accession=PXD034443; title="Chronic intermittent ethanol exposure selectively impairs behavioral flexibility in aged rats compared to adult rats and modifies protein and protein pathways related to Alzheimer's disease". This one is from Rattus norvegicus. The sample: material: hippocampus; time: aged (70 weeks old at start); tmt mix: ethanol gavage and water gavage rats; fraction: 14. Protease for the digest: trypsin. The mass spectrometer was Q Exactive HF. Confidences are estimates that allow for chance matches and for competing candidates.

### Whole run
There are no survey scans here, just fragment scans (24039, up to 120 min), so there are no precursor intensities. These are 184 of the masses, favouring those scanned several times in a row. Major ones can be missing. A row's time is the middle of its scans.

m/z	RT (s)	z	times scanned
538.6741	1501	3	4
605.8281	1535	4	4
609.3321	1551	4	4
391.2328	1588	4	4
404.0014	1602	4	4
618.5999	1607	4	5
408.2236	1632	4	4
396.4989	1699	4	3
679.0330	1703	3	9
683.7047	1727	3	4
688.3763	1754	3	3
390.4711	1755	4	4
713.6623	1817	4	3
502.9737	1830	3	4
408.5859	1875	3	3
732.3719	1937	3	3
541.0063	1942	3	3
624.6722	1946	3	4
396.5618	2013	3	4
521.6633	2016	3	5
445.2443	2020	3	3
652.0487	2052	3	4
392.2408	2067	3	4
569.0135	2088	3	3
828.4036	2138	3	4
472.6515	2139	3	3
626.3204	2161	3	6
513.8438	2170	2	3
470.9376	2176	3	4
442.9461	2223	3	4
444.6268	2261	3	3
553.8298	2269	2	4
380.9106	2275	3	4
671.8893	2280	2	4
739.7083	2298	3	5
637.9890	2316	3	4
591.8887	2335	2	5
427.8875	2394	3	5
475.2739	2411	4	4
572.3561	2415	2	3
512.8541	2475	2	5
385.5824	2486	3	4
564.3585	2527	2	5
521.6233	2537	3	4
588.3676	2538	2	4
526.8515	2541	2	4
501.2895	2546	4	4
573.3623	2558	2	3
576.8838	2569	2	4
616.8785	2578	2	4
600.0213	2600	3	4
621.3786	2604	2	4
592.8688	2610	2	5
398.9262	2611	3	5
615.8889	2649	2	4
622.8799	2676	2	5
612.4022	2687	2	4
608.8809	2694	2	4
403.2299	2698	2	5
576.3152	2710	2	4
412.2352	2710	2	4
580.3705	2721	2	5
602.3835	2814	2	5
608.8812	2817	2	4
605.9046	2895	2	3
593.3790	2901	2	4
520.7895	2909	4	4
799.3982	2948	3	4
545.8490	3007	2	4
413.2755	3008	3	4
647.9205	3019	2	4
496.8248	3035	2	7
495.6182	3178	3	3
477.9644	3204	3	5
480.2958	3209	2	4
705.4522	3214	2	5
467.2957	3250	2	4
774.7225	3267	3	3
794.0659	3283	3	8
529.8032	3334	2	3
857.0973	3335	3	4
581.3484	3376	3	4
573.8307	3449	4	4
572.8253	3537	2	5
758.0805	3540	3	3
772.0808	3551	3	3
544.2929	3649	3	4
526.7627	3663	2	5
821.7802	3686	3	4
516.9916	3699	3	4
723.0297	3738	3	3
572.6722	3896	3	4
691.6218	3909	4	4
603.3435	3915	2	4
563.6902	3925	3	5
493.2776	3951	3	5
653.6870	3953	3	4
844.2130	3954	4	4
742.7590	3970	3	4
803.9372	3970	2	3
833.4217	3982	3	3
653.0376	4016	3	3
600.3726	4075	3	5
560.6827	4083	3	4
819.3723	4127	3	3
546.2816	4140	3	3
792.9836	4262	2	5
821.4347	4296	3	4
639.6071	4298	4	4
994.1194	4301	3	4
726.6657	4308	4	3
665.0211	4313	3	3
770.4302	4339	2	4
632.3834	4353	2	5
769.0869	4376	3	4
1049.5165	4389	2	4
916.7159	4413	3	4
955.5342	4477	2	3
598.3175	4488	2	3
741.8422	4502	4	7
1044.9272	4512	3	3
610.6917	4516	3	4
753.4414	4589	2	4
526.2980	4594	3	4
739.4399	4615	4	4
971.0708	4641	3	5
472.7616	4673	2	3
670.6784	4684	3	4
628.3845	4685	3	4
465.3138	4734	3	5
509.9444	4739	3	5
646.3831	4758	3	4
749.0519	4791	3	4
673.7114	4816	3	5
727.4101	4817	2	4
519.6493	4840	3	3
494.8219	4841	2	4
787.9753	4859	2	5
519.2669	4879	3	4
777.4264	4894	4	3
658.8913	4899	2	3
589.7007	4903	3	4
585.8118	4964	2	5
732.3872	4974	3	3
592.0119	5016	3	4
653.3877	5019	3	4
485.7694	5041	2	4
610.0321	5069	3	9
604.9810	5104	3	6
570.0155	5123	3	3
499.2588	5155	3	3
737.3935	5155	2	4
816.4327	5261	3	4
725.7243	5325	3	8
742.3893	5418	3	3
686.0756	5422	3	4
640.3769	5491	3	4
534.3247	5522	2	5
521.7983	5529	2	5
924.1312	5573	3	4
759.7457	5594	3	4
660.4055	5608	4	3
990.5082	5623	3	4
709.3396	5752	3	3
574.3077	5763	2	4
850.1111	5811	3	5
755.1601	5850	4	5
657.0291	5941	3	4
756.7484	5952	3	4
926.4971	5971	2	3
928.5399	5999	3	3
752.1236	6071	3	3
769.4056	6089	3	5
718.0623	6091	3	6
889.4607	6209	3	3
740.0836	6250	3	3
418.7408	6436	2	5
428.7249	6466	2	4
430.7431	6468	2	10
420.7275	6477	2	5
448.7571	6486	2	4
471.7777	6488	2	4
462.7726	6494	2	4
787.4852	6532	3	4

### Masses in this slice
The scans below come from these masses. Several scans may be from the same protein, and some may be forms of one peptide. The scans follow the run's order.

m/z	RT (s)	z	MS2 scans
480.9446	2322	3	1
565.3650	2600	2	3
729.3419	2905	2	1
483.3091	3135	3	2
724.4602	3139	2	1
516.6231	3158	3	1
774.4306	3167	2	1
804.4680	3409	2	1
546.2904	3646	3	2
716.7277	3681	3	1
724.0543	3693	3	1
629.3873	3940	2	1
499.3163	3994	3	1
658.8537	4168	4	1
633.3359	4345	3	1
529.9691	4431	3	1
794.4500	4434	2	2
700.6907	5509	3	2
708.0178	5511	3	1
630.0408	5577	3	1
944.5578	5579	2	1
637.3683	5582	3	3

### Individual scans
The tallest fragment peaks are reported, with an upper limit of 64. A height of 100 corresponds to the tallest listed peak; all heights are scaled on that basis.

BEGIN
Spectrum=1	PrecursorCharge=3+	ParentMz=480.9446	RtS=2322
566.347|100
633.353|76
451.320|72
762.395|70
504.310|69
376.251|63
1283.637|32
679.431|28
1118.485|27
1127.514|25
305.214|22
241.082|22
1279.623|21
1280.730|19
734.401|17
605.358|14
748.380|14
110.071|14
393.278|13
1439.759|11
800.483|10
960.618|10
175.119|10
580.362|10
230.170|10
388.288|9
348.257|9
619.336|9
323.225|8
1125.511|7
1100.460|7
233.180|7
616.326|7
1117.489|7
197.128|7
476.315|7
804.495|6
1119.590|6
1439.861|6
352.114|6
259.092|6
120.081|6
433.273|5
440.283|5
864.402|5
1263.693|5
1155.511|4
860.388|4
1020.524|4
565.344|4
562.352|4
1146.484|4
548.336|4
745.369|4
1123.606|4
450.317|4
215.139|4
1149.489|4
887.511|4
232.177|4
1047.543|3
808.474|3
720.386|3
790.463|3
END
Ions assigned:
* 451.32 = y_1 +K[TMTpro]
* 566.35 = y_2 +D
* 679.43 = y_3 +L
* 808.47 = y_4 +E
* 376.25 = b_1 +[TMTpro]-A
* 504.31 = b_2 +Q
* 633.35 = b_3 +E
* 762.40 = b_4 +E
* 548.34 = y_2-H2O
* 790.46 = y_4-H2O
* 616.33 = b_3-NH3
* 745.37 = b_4-NH3
* 348.26 = a_1
* 476.32 = a_2
* 605.36 = a_3
* 734.40 = a_4
* 241.08 = int. EE-H2O
* 259.09 = int. EE
* 305.21 = intact tag
Plausible peptides:
1) [TMTpro]-AQEELDK[TMTpro], probability 0.99

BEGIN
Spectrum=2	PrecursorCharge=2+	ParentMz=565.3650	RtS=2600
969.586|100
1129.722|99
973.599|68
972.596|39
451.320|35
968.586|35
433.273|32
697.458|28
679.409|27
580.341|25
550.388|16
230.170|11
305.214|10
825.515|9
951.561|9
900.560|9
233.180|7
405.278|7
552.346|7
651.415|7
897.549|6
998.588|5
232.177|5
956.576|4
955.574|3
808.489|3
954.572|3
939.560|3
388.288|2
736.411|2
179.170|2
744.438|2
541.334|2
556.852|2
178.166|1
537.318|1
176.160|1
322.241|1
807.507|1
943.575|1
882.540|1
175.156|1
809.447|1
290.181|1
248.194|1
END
Ions assigned: no ion series assigned
Plausible peptides: no peptide assigned

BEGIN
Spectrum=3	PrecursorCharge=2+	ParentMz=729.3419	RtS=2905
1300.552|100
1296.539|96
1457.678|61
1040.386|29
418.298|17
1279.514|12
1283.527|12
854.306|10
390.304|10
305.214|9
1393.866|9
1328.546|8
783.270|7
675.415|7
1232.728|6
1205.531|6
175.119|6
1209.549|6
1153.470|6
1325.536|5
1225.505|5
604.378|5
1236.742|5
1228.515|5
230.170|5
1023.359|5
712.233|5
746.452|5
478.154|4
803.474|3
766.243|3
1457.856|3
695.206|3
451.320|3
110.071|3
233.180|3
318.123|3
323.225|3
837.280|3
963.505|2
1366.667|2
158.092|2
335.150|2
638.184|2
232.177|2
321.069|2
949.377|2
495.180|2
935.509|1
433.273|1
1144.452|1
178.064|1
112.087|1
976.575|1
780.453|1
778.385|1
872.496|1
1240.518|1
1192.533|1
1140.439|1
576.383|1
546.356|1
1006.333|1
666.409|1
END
Ions assigned:
* 175.12 = y_1 +R
* 335.15 = y_2 +C[Carbamidomethyl]
* 495.18 = y_3 +C[Carbamidomethyl]
* 712.23 = y_5 +GC[Carbamidomethyl]
* 783.27 = y_6 +A
* 854.31 = y_7 +A
* 1040.39 = y_8 +W
* 418.30 = b_1 +[TMTpro]-I
* 604.38 = b_2 +W
* 675.42 = b_3 +A
* 746.45 = b_4 +A
* 803.47 = b_5 +G
* 963.51 = b_6 +C[Carbamidomethyl]
* 158.09 = y_1-NH3
* 318.12 = y_2-NH3
* 478.15 = y_3-NH3
* 638.18 = y_4-NH3
* 695.21 = y_5-NH3
* 766.24 = y_6-NH3
* 837.28 = y_7-NH3
* 1023.36 = y_8-NH3
* 390.30 = a_1
* 576.38 = a_2
* 935.51 = a_6
* 1457.68 = parent
* 112.09 = immonium R-NH3
* 305.21 = intact tag
Plausible peptides:
1) [TMTpro]-IWAAGC[Carbamidomethyl]C[Carbamidomethyl]C[Carbamidomethyl]R, probability 0.99

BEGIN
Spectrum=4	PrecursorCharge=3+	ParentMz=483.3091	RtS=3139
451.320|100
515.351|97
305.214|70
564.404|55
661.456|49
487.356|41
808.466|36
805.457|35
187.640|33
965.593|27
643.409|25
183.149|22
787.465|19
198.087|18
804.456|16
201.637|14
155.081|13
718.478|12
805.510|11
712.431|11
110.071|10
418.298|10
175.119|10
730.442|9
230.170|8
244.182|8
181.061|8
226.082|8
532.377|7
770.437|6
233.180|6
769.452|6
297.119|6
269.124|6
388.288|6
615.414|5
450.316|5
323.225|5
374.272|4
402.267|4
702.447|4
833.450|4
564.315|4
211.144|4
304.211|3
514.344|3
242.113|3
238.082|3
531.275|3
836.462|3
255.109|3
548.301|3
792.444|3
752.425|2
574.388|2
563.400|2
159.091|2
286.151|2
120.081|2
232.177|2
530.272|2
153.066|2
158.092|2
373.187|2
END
Ions assigned:
* 451.32 = y_1 +K[TMTpro]
* 564.40 = y_2 +L
* 661.46 = y_3 +P
* 718.48 = y_4 +G
* 805.51 = y_5 +S
* 402.27 = b_1 +[TMTpro]-P
* 515.35 = b_2 +I
* 643.41 = b_3 +Q
* 730.44 = b_4 +S
* 787.47 = b_5 +G
* 712.43 = b_4-H2O
* 769.45 = b_5-H2O
* 770.44 = b_5-NH3
* 374.27 = a_1
* 487.36 = a_2
* 615.41 = a_3
* 702.45 = a_4
* 155.08 = int. GP
* 183.15 = int. PL-CO
* 211.14 = int. PL
* 242.11 = int. SGP
* 305.21 = intact tag
Plausible peptides:
1) [TMTpro]-PIQSGPLK[TMTpro], probability 0.99

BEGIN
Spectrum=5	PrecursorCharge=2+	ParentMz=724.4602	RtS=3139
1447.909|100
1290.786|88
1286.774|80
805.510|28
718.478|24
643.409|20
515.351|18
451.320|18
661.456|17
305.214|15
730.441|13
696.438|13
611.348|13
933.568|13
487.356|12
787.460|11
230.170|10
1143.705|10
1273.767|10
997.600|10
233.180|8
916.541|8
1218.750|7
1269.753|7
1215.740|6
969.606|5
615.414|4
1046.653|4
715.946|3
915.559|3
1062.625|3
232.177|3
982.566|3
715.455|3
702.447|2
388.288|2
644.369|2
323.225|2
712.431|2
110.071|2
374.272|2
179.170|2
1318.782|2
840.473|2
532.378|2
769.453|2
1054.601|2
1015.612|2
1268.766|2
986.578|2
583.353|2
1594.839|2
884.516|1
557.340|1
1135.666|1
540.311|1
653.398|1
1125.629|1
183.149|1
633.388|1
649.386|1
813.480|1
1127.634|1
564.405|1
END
The same neutral mass as scan 4, at another charge and at about the same time. The peaks in common include scan 4's b_3, b_4, b_5, y_1, y_2, y_3, y_4 and y_5.
Ions assigned:
* 451.32 = y_1 +K[TMTpro]
* 564.41 = y_2 +L
* 661.46 = y_3 +P
* 718.48 = y_4 +G
* 805.51 = y_5 +S
* 933.57 = y_6 +Q
* 1046.65 = y_7 +I
* 515.35 = b_2 +[TMTpro]-PI
* 643.41 = b_3 +Q
* 730.44 = b_4 +S
* 787.46 = b_5 +G
* 884.52 = b_6 +P
* 997.60 = b_7 +L
* 915.56 = y_6-H2O
* 916.54 = y_6-NH3
* 712.43 = b_4-H2O
* 769.45 = b_5-H2O
* 374.27 = a_1
* 487.36 = a_2
* 615.41 = a_3
* 702.45 = a_4
* 969.61 = a_7
* 715.46 = parent-H2O++
* 715.95 = parent-NH3++
* 1447.91 = parent
* 305.21 = intact tag
Plausible peptides:
1) [TMTpro]-PIQSGPLK[TMTpro], probability 0.99

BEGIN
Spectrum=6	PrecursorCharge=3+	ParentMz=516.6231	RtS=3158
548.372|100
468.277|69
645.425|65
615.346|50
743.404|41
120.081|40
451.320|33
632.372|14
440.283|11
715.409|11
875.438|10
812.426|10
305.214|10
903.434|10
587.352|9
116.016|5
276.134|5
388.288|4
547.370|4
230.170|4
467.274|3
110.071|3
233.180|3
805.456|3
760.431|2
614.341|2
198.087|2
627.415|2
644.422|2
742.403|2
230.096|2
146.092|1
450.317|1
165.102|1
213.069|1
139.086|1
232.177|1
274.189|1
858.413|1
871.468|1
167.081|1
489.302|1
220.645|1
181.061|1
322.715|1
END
Ions assigned:
* 451.32 = y_1 +K[TMTpro]
* 548.37 = y_2 +P
* 645.43 = y_3 +P
* 805.46 = y_4 +C[Carbamidomethyl]
* 468.28 = b_1 +[TMTpro]-Y
* 615.35 = b_2 +F
* 743.40 = b_3 +Q
* 903.43 = b_4 +C[Carbamidomethyl]
* 627.42 = y_3-H2O
* 440.28 = a_1
* 587.35 = a_2
* 715.41 = a_3
* 875.44 = a_4
* 276.13 = int. FQ
* 120.08 = immonium F
* 305.21 = intact tag
Plausible peptides:
1) [TMTpro]-YFQC[Carbamidomethyl]PPK[TMTpro], probability 0.99

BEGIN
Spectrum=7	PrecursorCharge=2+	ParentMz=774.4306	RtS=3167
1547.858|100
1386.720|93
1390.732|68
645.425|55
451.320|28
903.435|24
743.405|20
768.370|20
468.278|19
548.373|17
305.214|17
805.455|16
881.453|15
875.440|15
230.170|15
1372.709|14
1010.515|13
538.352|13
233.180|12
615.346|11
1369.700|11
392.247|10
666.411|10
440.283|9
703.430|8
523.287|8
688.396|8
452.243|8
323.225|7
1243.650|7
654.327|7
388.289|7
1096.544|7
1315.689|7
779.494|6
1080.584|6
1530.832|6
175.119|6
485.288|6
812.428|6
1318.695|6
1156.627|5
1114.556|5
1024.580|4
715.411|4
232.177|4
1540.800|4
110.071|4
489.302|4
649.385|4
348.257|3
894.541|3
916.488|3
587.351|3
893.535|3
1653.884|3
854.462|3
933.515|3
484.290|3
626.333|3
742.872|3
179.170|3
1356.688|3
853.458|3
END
Same neutral mass as scan 6, in a different charge state and at about the same time. Shared peaks include scan 6's b_1, b_2, b_3, b_4, y_1, y_2, y_3 and y_4.
Ions assigned:
* 451.32 = y_1 +K[TMTpro]
* 548.37 = y_2 +P
* 645.43 = y_3 +P
* 805.46 = y_4 +C[Carbamidomethyl]
* 933.52 = y_5 +Q
* 1080.58 = y_6 +F
* 468.28 = b_1 +[TMTpro]-Y
* 615.35 = b_2 +F
* 743.41 = b_3 +Q
* 903.44 = b_4 +C[Carbamidomethyl]
* 916.49 = y_5-NH3
* 440.28 = a_1
* 587.35 = a_2
* 715.41 = a_3
* 875.44 = a_4
* 1547.86 = parent
* 305.21 = intact tag
Plausible peptides:
1) [TMTpro]-YFQC[Carbamidomethyl]PPK[TMTpro], probability 0.99

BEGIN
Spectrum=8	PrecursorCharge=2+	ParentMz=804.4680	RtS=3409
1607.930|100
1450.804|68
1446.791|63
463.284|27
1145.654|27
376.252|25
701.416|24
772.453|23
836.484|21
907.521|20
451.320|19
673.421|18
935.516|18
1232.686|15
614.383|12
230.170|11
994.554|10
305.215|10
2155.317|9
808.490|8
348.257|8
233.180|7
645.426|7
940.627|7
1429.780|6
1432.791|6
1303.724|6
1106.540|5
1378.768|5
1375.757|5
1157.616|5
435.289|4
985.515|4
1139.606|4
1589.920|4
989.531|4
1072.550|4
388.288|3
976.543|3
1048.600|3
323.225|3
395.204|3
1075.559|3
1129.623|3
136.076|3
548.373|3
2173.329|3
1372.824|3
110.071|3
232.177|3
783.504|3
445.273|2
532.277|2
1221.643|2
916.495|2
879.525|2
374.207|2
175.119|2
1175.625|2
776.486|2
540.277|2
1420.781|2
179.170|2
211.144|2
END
Ions assigned:
* 451.32 = y_1 +K[TMTpro]
* 614.38 = y_2 +Y
* 701.42 = y_3 +S
* 772.45 = y_4 +A
* 935.52 = y_5 +Y
* 1048.60 = y_6 +L
* 1145.65 = y_7 +P
* 1232.69 = y_8 +S
* 376.25 = b_1 +[TMTpro]-A
* 463.28 = b_2 +S
* 673.42 = b_4 +PL
* 836.48 = b_5 +Y
* 907.52 = b_6 +A
* 994.55 = b_7 +S
* 1157.62 = b_8 +Y
* 445.27 = b_2-H2O
* 976.54 = b_7-H2O
* 1139.61 = b_8-H2O
* 348.26 = a_1
* 435.29 = a_2
* 645.43 = a_4
* 808.49 = a_5
* 879.53 = a_6
* 1129.62 = a_8
* 1607.93 = parent
* 211.14 = int. PL
* 374.21 = int. PLY
* 532.28 = int. PLYAS
* 136.08 = immonium Y
* 305.22 = intact tag
Plausible peptides:
1) [TMTpro]-ASPLYASYK[TMTpro], probability 0.99

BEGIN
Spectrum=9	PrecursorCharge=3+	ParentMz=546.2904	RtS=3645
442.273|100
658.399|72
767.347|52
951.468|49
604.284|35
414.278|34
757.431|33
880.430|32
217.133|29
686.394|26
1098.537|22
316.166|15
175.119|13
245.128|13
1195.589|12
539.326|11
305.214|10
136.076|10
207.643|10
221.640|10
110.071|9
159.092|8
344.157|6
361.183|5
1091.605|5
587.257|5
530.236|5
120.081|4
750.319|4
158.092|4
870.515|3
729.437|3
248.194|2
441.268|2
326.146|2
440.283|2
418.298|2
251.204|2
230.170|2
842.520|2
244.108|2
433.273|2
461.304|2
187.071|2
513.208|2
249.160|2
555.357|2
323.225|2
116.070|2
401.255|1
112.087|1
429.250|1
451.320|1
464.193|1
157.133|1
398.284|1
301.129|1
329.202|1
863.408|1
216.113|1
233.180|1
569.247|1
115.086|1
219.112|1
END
Ions assigned:
* 175.12 = y_1 +R
* 361.18 = y_3 +GE
* 604.28 = y_5 +GW
* 767.35 = y_6 +Y
* 880.43 = y_7 +L
* 951.47 = y_8 +A
* 1098.54 = y_9 +F
* 1195.59 = y_10 +P
* 442.27 = b_1 +[TMTpro]-H
* 221.64 = b_1++
* 539.33 = b_2 +P
* 686.39 = b_3 +F
* 757.43 = b_4 +A
* 870.52 = b_5 +L
* 158.09 = y_1-NH3
* 344.16 = y_3-NH3
* 530.24 = y_4-NH3
* 587.26 = y_5-NH3
* 750.32 = y_6-NH3
* 863.41 = y_7-NH3
* 414.28 = a_1
* 658.40 = a_3
* 729.44 = a_4
* 842.52 = a_5
* 187.07 = int. GE
* 216.11 = int. GW-CO
* 217.13 = int. PF-CO
* 219.11 = int. FA
* 244.11 = int. GW
* 245.13 = int. PF
* 301.13 = int. GWG
* 316.17 = int. PFA
* 429.25 = int. PFAL
* 464.19 = int. YGWG
* 110.07 = immonium H
* 112.09 = immonium R-NH3
* 120.08 = immonium F
* 136.08 = immonium Y
* 159.09 = immonium W
* 305.21 = intact tag
Plausible peptides:
1) [TMTpro]-HPFALYGWGER, probability 0.99

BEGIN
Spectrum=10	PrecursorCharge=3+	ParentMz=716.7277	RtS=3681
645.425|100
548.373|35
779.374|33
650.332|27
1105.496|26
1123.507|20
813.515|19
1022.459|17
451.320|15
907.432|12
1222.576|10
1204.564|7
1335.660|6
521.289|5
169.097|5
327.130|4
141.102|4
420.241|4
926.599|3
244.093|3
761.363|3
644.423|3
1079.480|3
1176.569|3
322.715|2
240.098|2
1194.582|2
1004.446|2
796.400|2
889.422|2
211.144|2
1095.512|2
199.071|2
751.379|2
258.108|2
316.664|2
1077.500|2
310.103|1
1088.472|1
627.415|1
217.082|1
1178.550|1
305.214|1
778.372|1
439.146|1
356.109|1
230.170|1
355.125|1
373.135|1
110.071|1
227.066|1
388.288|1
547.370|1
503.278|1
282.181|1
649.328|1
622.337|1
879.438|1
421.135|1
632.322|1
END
Ions assigned:
* 451.32 = y_1 +K[TMTpro]
* 548.37 = y_2 +P
* 645.43 = y_3 +P
* 813.52 = y_5 +PA
* 926.60 = y_6 +L
* 420.24 = b_1 +[TMTpro]-D
* 521.29 = b_2 +T
* 650.33 = b_3 +E
* 779.37 = b_4 +E
* 907.43 = b_5 +Q
* 1022.46 = b_6 +D
* 1123.51 = b_7 +T
* 1222.58 = b_8 +V
* 1335.66 = b_9 +L
* 627.42 = y_3-H2O
* 503.28 = b_2-H2O
* 632.32 = b_3-H2O
* 761.36 = b_4-H2O
* 889.42 = b_5-H2O
* 1004.45 = b_6-H2O
* 1105.50 = b_7-H2O
* 1204.56 = b_8-H2O
* 622.34 = a_3
* 751.38 = a_4
* 879.44 = a_5
* 1095.51 = a_7
* 1194.58 = a_8
* 141.10 = int. PA-CO
* 169.10 = int. PA
* 199.07 = int. DT-H2O
* 211.14 = int. LP
* 217.08 = int. DT
* 240.10 = int. EQ-H2O
* 244.09 = int. QD
* 258.11 = int. EQ
* 282.18 = int. LPA
* 355.13 = int. EQD-H2O
* 373.14 = int. EQD
* 305.21 = intact tag
Plausible peptides:
1) [TMTpro]-DTEEQDTVLPAPPK[TMTpro], probability 0.99

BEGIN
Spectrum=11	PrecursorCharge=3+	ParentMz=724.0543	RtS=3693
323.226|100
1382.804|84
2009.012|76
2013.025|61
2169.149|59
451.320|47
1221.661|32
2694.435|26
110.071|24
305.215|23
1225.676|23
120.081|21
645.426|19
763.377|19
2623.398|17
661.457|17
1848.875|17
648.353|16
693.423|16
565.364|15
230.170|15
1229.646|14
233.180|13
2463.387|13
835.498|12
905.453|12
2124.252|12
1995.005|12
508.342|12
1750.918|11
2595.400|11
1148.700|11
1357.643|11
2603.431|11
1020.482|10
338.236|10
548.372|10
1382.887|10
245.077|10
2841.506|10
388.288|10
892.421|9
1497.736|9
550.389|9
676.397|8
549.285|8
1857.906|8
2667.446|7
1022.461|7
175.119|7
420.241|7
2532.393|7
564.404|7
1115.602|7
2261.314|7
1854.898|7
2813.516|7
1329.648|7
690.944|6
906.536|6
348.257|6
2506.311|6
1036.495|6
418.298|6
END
Ions assigned: no ion series assigned
Plausible peptides: none found

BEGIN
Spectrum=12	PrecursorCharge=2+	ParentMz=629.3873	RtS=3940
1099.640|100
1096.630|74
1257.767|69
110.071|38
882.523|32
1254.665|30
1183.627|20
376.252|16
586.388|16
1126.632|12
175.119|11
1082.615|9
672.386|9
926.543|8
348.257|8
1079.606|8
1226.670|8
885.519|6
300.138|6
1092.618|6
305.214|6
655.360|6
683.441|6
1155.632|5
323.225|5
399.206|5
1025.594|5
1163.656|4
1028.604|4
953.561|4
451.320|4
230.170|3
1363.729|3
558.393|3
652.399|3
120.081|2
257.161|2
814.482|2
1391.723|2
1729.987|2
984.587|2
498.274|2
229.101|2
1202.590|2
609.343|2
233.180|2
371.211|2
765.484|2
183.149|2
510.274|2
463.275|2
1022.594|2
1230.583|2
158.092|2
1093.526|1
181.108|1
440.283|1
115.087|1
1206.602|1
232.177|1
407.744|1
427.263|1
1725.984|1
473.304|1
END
Ions assigned:
* 175.12 = y_1 +R
* 672.39 = y_6
* 882.52 = y_8 +PI
* 376.25 = b_1 +[TMTpro]-A
* 473.30 = b_2 +P
* 586.39 = b_3 +I
* 683.44 = b_4 +P
* 814.48 = b_5 +M
* 885.52 = b_6 +A
* 984.59 = b_7 +V
* 158.09 = y_1-NH3
* 257.16 = y_2-NH3
* 427.26 = y_4-NH3
* 655.36 = y_6-NH3
* 348.26 = a_1
* 558.39 = a_3
* 1257.77 = parent
* 300.14 = int. PMA
* 399.21 = int. PMAV
* 498.27 = int. PMAVV
* 510.27 = int. PIPMA
* 609.34 = int. PIPMAV
* 305.21 = intact tag
Plausible peptides:
1) [TMTpro]-APIPMAVVR, probability 0.99

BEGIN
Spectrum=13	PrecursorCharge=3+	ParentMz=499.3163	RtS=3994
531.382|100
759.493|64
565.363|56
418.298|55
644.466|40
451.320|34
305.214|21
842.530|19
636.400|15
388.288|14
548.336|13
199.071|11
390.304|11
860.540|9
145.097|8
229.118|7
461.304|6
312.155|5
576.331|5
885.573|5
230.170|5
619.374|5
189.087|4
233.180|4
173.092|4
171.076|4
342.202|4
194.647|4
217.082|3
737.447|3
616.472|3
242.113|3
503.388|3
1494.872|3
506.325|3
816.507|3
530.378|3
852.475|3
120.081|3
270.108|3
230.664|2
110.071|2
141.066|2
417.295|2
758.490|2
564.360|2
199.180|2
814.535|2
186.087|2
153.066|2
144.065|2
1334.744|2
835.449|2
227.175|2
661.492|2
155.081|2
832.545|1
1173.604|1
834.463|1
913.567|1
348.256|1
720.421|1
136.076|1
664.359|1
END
Ions assigned:
* 451.32 = y_1 +K[TMTpro]
* 565.36 = y_2 +N
* 636.40 = y_3 +A
* 737.45 = y_4 +T
* 852.48 = y_5 +D
* 418.30 = b_1 +[TMTpro]-I
* 531.38 = b_2 +L
* 644.47 = b_3 +L
* 759.49 = b_4 +D
* 860.54 = b_5 +T
* 548.34 = y_2-NH3
* 619.37 = y_3-NH3
* 720.42 = y_4-NH3
* 834.46 = y_5-H2O
* 835.45 = y_5-NH3
* 842.53 = b_5-H2O
* 913.57 = b_6-H2O
* 390.30 = a_1
* 503.39 = a_2
* 616.47 = a_3
* 832.55 = a_5
* 145.10 = int. TA-CO
* 155.08 = int. TA-H2O
* 173.09 = int. TA
* 186.09 = int. AN
* 189.09 = int. DT-CO
* 199.07 = int. DT-H2O
* 199.18 = int. LL-CO
* 217.08 = int. DT
* 227.18 = int. LL
* 229.12 = int. LD
* 342.20 = int. LLD
* 305.21 = intact tag
Plausible peptides:
1) [TMTpro]-ILLDTANK[TMTpro], probability 0.99

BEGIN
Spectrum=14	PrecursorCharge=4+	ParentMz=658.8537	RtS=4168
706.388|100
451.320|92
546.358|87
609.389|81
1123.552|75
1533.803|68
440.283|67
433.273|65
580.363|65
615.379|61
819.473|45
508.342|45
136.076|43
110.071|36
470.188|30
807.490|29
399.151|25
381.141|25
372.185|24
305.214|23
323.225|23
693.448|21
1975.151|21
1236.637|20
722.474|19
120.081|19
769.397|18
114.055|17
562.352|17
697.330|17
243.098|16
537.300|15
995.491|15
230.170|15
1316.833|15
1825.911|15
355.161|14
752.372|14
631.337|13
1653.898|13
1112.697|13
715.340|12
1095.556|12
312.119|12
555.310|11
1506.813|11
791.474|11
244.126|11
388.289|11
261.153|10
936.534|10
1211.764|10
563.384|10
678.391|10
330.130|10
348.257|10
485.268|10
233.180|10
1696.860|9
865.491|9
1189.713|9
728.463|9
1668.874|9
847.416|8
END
Ions assigned: no ion series assigned
Plausible peptides: unidentified

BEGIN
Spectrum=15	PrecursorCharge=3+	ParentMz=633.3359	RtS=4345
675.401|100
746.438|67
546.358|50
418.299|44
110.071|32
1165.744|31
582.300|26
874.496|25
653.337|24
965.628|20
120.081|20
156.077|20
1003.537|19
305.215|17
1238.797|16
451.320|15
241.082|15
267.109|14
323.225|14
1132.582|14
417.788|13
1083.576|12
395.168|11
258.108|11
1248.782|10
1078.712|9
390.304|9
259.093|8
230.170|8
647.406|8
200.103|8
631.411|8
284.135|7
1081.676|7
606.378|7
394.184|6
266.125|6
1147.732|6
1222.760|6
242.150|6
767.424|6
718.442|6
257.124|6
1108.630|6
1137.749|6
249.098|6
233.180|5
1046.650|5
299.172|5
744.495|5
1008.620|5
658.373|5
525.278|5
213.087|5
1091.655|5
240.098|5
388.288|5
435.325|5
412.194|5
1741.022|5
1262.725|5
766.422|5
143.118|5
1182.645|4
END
Ions assigned:
* 156.08 = y_1 +H
* 284.14 = y_2 +Q
* 412.19 = y_3 +Q
* 525.28 = y_4 +L
* 582.30 = y_5 +G
* 653.34 = y_6 +A
* 766.42 = y_7 +L
* 418.30 = b_1 +[TMTpro]-L
* 546.36 = b_2 +Q
* 675.40 = b_3 +E
* 746.44 = b_4 +A
* 874.50 = b_5 +Q
* 1003.54 = b_6 +E
* 1132.58 = b_7 +E
* 266.13 = y_2-H2O
* 267.11 = y_2-NH3
* 394.18 = y_3-H2O
* 395.17 = y_3-NH3
* 658.37 = b_3-NH3
* 390.30 = a_1
* 647.41 = a_3
* 718.44 = a_4
* 200.10 = int. AQ
* 240.10 = int. QE-H2O
* 241.08 = int. EE-H2O
* 242.15 = int. LQ
* 257.12 = int. QQ
* 258.11 = int. QE
* 259.09 = int. EE
* 299.17 = int. GLQ
* 110.07 = immonium H
* 305.22 = intact tag
Plausible peptides:
1) [TMTpro]-LQEAQEELAGLQQH, probability 0.99

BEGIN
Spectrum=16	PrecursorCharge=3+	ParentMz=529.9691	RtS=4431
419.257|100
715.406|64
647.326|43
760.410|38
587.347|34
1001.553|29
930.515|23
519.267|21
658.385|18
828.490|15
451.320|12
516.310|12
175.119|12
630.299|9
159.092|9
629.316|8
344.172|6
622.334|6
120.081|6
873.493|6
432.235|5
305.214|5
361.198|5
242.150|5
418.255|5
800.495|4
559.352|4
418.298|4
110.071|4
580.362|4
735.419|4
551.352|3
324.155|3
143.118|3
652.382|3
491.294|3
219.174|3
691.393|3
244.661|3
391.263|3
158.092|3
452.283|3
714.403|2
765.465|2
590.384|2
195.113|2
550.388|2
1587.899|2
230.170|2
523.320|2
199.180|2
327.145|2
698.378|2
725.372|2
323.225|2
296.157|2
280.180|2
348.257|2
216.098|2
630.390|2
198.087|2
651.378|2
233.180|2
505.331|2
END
Ions assigned:
* 175.12 = y_1 +R
* 361.20 = y_2 +W
* 432.24 = y_3 +A
* 519.27 = y_4 +S
* 647.33 = y_5 +Q
* 760.41 = y_6 +I
* 873.49 = y_7 +L
* 930.52 = y_8 +G
* 1001.55 = y_9 +A
* 419.26 = b_1 +[TMTpro]-N
* 516.31 = b_2 +P
* 587.35 = b_3 +A
* 658.39 = b_4 +A
* 715.41 = b_5 +G
* 828.49 = b_6 +L
* 158.09 = y_1-NH3
* 344.17 = y_2-NH3
* 629.32 = y_5-H2O
* 630.30 = y_5-NH3
* 698.38 = b_5-NH3
* 391.26 = a_1
* 559.35 = a_3
* 630.39 = a_4
* 800.50 = a_6
* 1587.90 = parent
* 198.09 = int. QS-H2O
* 216.10 = int. QS
* 242.15 = int. IQ
* 523.32 = int. PAAGLI
* 159.09 = immonium W
* 305.21 = intact tag
Plausible peptides:
1) [TMTpro]-NPAAGLIQSAWR, probability 0.99

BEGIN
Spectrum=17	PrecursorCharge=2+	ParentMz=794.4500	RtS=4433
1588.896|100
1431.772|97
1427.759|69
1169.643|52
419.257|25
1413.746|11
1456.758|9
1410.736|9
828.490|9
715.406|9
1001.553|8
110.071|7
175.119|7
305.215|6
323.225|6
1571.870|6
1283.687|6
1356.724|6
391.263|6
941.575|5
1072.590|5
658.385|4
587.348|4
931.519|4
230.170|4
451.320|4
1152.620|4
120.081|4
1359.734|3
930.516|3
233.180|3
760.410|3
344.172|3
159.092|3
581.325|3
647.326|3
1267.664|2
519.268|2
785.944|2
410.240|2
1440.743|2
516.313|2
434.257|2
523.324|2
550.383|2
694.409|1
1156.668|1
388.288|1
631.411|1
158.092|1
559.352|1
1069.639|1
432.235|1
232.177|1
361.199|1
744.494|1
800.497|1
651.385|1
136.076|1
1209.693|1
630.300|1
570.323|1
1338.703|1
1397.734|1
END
The same neutral mass as scan 16, at another charge and at about the same time. Recurring here: scan 16's y_1, y_2, y_3, y_4, y_5, y_6, y_8 and y_9.
Ions assigned:
* 175.12 = y_1 +R
* 361.20 = y_2 +W
* 432.24 = y_3 +A
* 519.27 = y_4 +S
* 647.33 = y_5 +Q
* 760.41 = y_6 +I
* 930.52 = y_8 +GL
* 1001.55 = y_9 +A
* 1072.59 = y_10 +A
* 1169.64 = y_11 +P
* 419.26 = b_1 +[TMTpro]-N
* 516.31 = b_2 +P
* 587.35 = b_3 +A
* 658.39 = b_4 +A
* 715.41 = b_5 +G
* 828.49 = b_6 +L
* 941.58 = b_7 +I
* 1069.64 = b_8 +Q
* 1156.67 = b_9 +S
* 158.09 = y_1-NH3
* 344.17 = y_2-NH3
* 630.30 = y_5-NH3
* 1152.62 = y_11-NH3
* 570.32 = b_3-NH3
* 1209.69 = b_10-H2O
* 391.26 = a_1
* 559.35 = a_3
* 800.50 = a_6
* 785.94 = parent-NH3++
* 410.24 = int. PAAGL
* 523.32 = int. PAAGLI
* 159.09 = immonium W
* 305.22 = intact tag
Plausible peptides:
1) [TMTpro]-NPAAGLIQSAWR, probability 0.99

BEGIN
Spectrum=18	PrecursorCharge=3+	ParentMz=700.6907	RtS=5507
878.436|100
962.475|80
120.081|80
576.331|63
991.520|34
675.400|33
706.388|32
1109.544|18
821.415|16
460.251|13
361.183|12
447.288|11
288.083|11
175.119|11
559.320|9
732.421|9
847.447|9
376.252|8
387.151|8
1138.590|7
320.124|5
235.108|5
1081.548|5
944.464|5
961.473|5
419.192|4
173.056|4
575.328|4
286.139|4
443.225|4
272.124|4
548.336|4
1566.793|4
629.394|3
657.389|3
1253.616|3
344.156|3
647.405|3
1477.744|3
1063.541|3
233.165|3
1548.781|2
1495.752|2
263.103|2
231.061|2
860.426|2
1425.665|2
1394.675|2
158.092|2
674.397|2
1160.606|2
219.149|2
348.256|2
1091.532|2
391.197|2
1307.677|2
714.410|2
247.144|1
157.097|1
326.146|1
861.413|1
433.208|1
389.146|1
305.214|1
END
Ions assigned:
* 175.12 = y_1 +R
* 361.18 = y_3 +GE
* 460.25 = y_4 +V
* 559.32 = y_5 +V
* 706.39 = y_6 +F
* 821.42 = y_7 +D
* 878.44 = y_8 +G
* 991.52 = y_9 +L
* 1138.59 = y_10 +F
* 1253.62 = y_11 +D
* 1425.67 = y_13 +GD
* 376.25 = b_1 +[TMTpro]-A
* 447.29 = b_2 +A
* 576.33 = b_3 +E
* 675.40 = b_4 +V
* 732.42 = b_5 +G
* 847.45 = b_6 +D
* 962.48 = b_7 +D
* 1109.54 = b_8 +F
* 1394.68 = b_11 +LGD
* 158.09 = y_1-NH3
* 344.16 = y_3-NH3
* 443.23 = y_4-NH3
* 860.43 = y_8-H2O
* 861.41 = y_8-NH3
* 657.39 = b_4-H2O
* 714.41 = b_5-H2O
* 944.46 = b_7-H2O
* 1091.53 = b_8-H2O
* 348.26 = a_1
* 548.34 = a_3
* 647.41 = a_4
* 1081.55 = a_8
* 157.10 = int. VG
* 173.06 = int. GD
* 219.15 = int. FV-CO
* 231.06 = int. DD
* 235.11 = int. DF-CO
* 247.14 = int. FV
* 263.10 = int. DF
* 272.12 = int. VGD
* 286.14 = int. EVG
* 288.08 = int. GDD
* 320.12 = int. GDF
* 387.15 = int. VGDD
* 419.19 = int. GDFV
* 433.21 = int. DFLG
* 120.08 = immonium F
* 305.21 = intact tag
Plausible peptides:
1) [TMTpro]-AAEVGDDFLGDFVVGER, probability 0.99

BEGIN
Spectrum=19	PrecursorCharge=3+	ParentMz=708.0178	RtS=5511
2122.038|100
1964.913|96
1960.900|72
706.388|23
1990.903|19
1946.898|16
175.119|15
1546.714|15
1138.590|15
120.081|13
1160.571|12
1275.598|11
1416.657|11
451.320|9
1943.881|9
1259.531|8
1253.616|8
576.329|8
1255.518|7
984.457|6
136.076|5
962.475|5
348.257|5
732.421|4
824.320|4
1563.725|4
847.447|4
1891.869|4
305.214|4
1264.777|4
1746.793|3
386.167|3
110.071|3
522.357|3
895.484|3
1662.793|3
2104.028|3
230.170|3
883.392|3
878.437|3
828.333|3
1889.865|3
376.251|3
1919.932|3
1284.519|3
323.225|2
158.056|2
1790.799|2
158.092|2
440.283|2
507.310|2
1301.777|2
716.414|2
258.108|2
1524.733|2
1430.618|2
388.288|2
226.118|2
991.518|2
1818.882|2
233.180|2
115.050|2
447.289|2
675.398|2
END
Against scan 18, this peptide measures about 21.98 Da heavier. Shared peaks include that scan's b_4, b_5, b_6, y_1, y_6, y_8, y_9 and y_10. Moved by the same mass: scan 18's b_7 to 984.46, b_11 to 1416.66, y_11 to 1275.60.
Ions assigned:
* 175.12 = y_1 +R
* 706.39 = y_6
* 878.44 = y_8 +GD
* 991.52 = y_9 +L
* 1138.59 = y_10 +F
* 1275.60 = y_11 +D[Cation:Na]
* 1546.71 = y_14 +VGD
* 1746.79 = y_16 +AE
* 376.25 = b_1 +[TMTpro]-A
* 447.29 = b_2 +A
* 576.33 = b_3 +E
* 675.40 = b_4 +V
* 732.42 = b_5 +G
* 847.45 = b_6 +D
* 984.46 = b_7 +D[Cation:Na]
* 1416.66 = b_11
* 1563.73 = b_12 +F
* 1662.79 = b_13 +V
* 1818.88 = b_15 +VG
* 158.09 = y_1-NH3
* 1430.62 = y_13-NH3
* 348.26 = a_1
* 2122.04 = parent
* 120.08 = immonium F
* 305.21 = intact tag
Plausible peptides:
1) [TMTpro]-AAEVGDDFLGDFVVGER plus a sodium ion in place of a proton (+21.982 Da), site not determined, probability 0.90

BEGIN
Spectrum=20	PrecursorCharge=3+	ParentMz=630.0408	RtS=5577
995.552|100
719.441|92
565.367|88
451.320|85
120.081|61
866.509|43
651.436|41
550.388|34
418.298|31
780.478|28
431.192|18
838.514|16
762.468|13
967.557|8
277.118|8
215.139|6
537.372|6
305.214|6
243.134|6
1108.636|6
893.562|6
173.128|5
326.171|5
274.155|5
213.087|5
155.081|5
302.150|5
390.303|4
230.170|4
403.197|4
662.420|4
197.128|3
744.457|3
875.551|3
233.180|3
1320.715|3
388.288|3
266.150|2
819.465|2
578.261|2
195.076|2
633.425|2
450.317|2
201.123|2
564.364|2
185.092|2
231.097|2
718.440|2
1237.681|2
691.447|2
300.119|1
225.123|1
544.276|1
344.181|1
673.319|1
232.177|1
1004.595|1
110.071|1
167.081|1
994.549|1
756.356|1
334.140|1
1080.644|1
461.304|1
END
Ions assigned:
* 451.32 = y_1 +K[TMTpro]
* 550.39 = y_2 +V
* 651.44 = y_3 +T
* 780.48 = y_4 +E
* 893.56 = y_5 +I
* 418.30 = b_1 +[TMTpro]-L
* 565.37 = b_2 +F
* 662.42 = b_3 +P
* 719.44 = b_4 +G
* 866.51 = b_5 +F
* 995.55 = b_6 +E
* 1108.64 = b_7 +I
* 1237.68 = b_8 +E
* 633.43 = y_3-H2O
* 762.47 = y_4-H2O
* 875.55 = y_5-H2O
* 1004.60 = y_6-H2O
* 1320.72 = b_9-H2O
* 390.30 = a_1
* 537.37 = a_2
* 691.45 = a_4
* 838.51 = a_5
* 967.56 = a_6
* 1080.64 = a_7
* 155.08 = int. PG
* 173.13 = int. TV-CO
* 201.12 = int. TV
* 213.09 = int. ET-H2O
* 215.14 = int. EI-CO
* 225.12 = int. EI-H2O
* 231.10 = int. ET
* 243.13 = int. EI
* 277.12 = int. FE
* 302.15 = int. FPG
* 326.17 = int. IET-H2O
* 334.14 = int. GFE
* 344.18 = int. IET
* 431.19 = int. PGFE
* 544.28 = int. PGFEI
* 673.32 = int. PGFEIE
* 120.08 = immonium F
* 305.21 = intact tag
Plausible peptides:
1) [TMTpro]-LFPGFEIETVK[TMTpro], probability 0.99

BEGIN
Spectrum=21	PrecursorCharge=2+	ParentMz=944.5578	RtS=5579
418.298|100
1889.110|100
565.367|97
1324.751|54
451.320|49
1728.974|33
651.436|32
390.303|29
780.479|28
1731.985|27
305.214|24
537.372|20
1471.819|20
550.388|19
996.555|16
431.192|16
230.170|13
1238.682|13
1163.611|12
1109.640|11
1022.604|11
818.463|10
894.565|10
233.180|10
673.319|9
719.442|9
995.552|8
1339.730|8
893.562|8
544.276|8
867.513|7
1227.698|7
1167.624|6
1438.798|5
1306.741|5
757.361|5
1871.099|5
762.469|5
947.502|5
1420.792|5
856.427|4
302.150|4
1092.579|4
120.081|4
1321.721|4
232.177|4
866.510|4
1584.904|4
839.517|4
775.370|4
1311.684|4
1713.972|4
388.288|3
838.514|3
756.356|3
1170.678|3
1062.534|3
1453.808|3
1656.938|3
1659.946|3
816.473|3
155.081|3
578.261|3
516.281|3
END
Same neutral mass as scan 20, at another charge and at about the same time. The peaks in common include scan 20's b_4, b_5, b_6, y_1, y_2, y_3, y_4 and y_5.
Ions assigned:
* 451.32 = y_1 +K[TMTpro]
* 550.39 = y_2 +V
* 651.44 = y_3 +T
* 780.48 = y_4 +E
* 893.56 = y_5 +I
* 1022.60 = y_6 +E
* 418.30 = b_1 +[TMTpro]-L
* 565.37 = b_2 +F
* 719.44 = b_4 +PG
* 866.51 = b_5 +F
* 995.55 = b_6 +E
* 762.47 = y_4-H2O
* 390.30 = a_1
* 537.37 = a_2
* 838.51 = a_5
* 155.08 = int. PG
* 302.15 = int. FPG
* 431.19 = int. PGFE
* 544.28 = int. PGFEI
* 673.32 = int. PGFEIE
* 120.08 = immonium F
* 305.21 = intact tag
Plausible peptides:
1) [TMTpro]-LFPGFEIETVK[TMTpro], probability 0.99

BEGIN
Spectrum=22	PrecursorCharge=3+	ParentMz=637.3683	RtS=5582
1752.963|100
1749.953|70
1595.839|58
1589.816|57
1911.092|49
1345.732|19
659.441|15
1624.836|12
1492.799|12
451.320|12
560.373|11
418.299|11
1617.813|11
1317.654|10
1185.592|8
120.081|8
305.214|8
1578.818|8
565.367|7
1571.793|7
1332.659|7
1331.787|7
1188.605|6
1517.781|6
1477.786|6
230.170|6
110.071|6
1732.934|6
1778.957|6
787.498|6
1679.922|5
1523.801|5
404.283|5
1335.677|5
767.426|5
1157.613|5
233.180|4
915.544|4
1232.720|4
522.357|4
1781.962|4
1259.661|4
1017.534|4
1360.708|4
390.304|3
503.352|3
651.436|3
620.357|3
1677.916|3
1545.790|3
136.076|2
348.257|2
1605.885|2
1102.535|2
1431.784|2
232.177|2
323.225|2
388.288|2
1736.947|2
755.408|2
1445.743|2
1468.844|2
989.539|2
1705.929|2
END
Ions assigned:
* 451.32 = y_1 +K[TMTpro]
* 651.44 = y_3 +TV
* 915.54 = y_5 +IE[Cation:Na]
* 1345.73 = y_9
* 1492.80 = y_10 +F
* 418.30 = b_1 +[TMTpro]-L
* 565.37 = b_2 +F
* 1259.66 = b_8
* 1360.71 = b_9 +T
* 390.30 = a_1
* 120.08 = immonium F
* 305.21 = intact tag
Plausible peptides:
1) [TMTpro]-LFPGFEIETVK[TMTpro] and a sodium ion in place of a proton (+21.982 Da), position not fixed by the fragments, probability 0.40
2) another sequence or form, probability 0.60

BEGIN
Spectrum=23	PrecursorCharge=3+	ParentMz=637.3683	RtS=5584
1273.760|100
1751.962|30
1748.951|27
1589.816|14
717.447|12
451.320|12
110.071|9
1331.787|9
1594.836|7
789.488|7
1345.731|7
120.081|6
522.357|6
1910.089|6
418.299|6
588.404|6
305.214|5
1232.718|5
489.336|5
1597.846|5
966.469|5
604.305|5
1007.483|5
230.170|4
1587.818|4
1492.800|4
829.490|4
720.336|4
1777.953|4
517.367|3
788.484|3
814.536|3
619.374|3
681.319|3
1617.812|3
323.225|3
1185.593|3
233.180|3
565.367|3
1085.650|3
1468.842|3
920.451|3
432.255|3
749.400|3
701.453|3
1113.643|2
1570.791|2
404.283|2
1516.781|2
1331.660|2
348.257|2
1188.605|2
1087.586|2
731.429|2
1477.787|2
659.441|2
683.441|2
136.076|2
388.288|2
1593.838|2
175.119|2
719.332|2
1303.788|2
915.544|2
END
Ions assigned: no ion series assigned
Plausible peptides: none found

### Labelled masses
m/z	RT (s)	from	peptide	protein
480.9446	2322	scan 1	[TMTpro]-AQEELDK[TMTpro]	Begain
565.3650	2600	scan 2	no label	-
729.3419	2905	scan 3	[TMTpro]-IWAAGC[Carbamidomethyl]C[Carbamidomethyl]C[Carbamidomethyl]R	Kcnq2 (or a close relative)
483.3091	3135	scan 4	[TMTpro]-PIQSGPLK[TMTpro]	Immt
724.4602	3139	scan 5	[TMTpro]-PIQSGPLK[TMTpro]	Immt
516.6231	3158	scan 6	[TMTpro]-YFQC[Carbamidomethyl]PPK[TMTpro]	Clip2
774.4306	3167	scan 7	[TMTpro]-YFQC[Carbamidomethyl]PPK[TMTpro]	Clip2
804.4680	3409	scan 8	[TMTpro]-ASPLYASYK[TMTpro]	Begain
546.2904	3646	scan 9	[TMTpro]-HPFALYGWGER	Ccsap
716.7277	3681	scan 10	[TMTpro]-DTEEQDTVLPAPPK[TMTpro]	Ccsap
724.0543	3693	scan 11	no label	-
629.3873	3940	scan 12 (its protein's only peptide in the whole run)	[TMTpro]-APIPMAVVR	Adgrl3 (rests on one peptide)
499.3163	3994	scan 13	[TMTpro]-ILLDTANK[TMTpro]	Asns
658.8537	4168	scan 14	no label	-
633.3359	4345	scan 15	[TMTpro]-LQEAQEELAGLQQH	Clip2
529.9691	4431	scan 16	[TMTpro]-NPAAGLIQSAWR	Kcnq2
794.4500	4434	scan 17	[TMTpro]-NPAAGLIQSAWR	Kcnq2
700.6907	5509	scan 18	[TMTpro]-AAEVGDDFLGDFVVGER	Clip2
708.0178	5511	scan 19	[TMTpro]-AAEVGDDFLGDFVVGER + a sodium ion in place of a proton (+21.982 Da) (site open)	Clip2
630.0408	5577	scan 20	[TMTpro]-LFPGFEIETVK[TMTpro]	Asns
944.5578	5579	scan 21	[TMTpro]-LFPGFEIETVK[TMTpro]	Asns
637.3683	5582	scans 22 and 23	[TMTpro]-LFPGFEIETVK[TMTpro] and a sodium ion in place of a proton (+21.982 Da), position not fixed by the fragments (only a guess)	Asns, if the peptide is right

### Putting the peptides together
- Scans 1 and 8: 2 peptides of Brain-enriched guanylate kinase-associated protein (Begain, O88881). These scans cover residues 65-71 and 483-491 of its 611 residues.
- Scans 3, 16 and 17: 2 peptides of Potassium voltage-gated channel subfamily KQT member 2 (Kcnq2, O88943). These scans cover residues 145-153 and 334-345 of its 852 residues. 1 of the peptides could also come from a close relative.
- Scans 6, 7, 15, 18 and 19: 3 peptides of CAP-Gly domain-containing linker protein 2 (Clip2, O55156). These scans cover residues 69-85, 270-276 and 690-703 of its 1046 residues.
- Scans 9 and 10: 2 peptides of Centriole, cilia and spindle-associated protein (Ccsap, A0ABK0LGN9). These scans cover residues 191-204 and 259-269 of its 347 residues.
- Scans 13, 20 and 21: 2 peptides of Asparagine synthetase [glutamine-hydrolyzing] (Asns, P49088). These scans cover residues 124-131 and 222-232 of its 561 residues. Scan 22 may belong here too.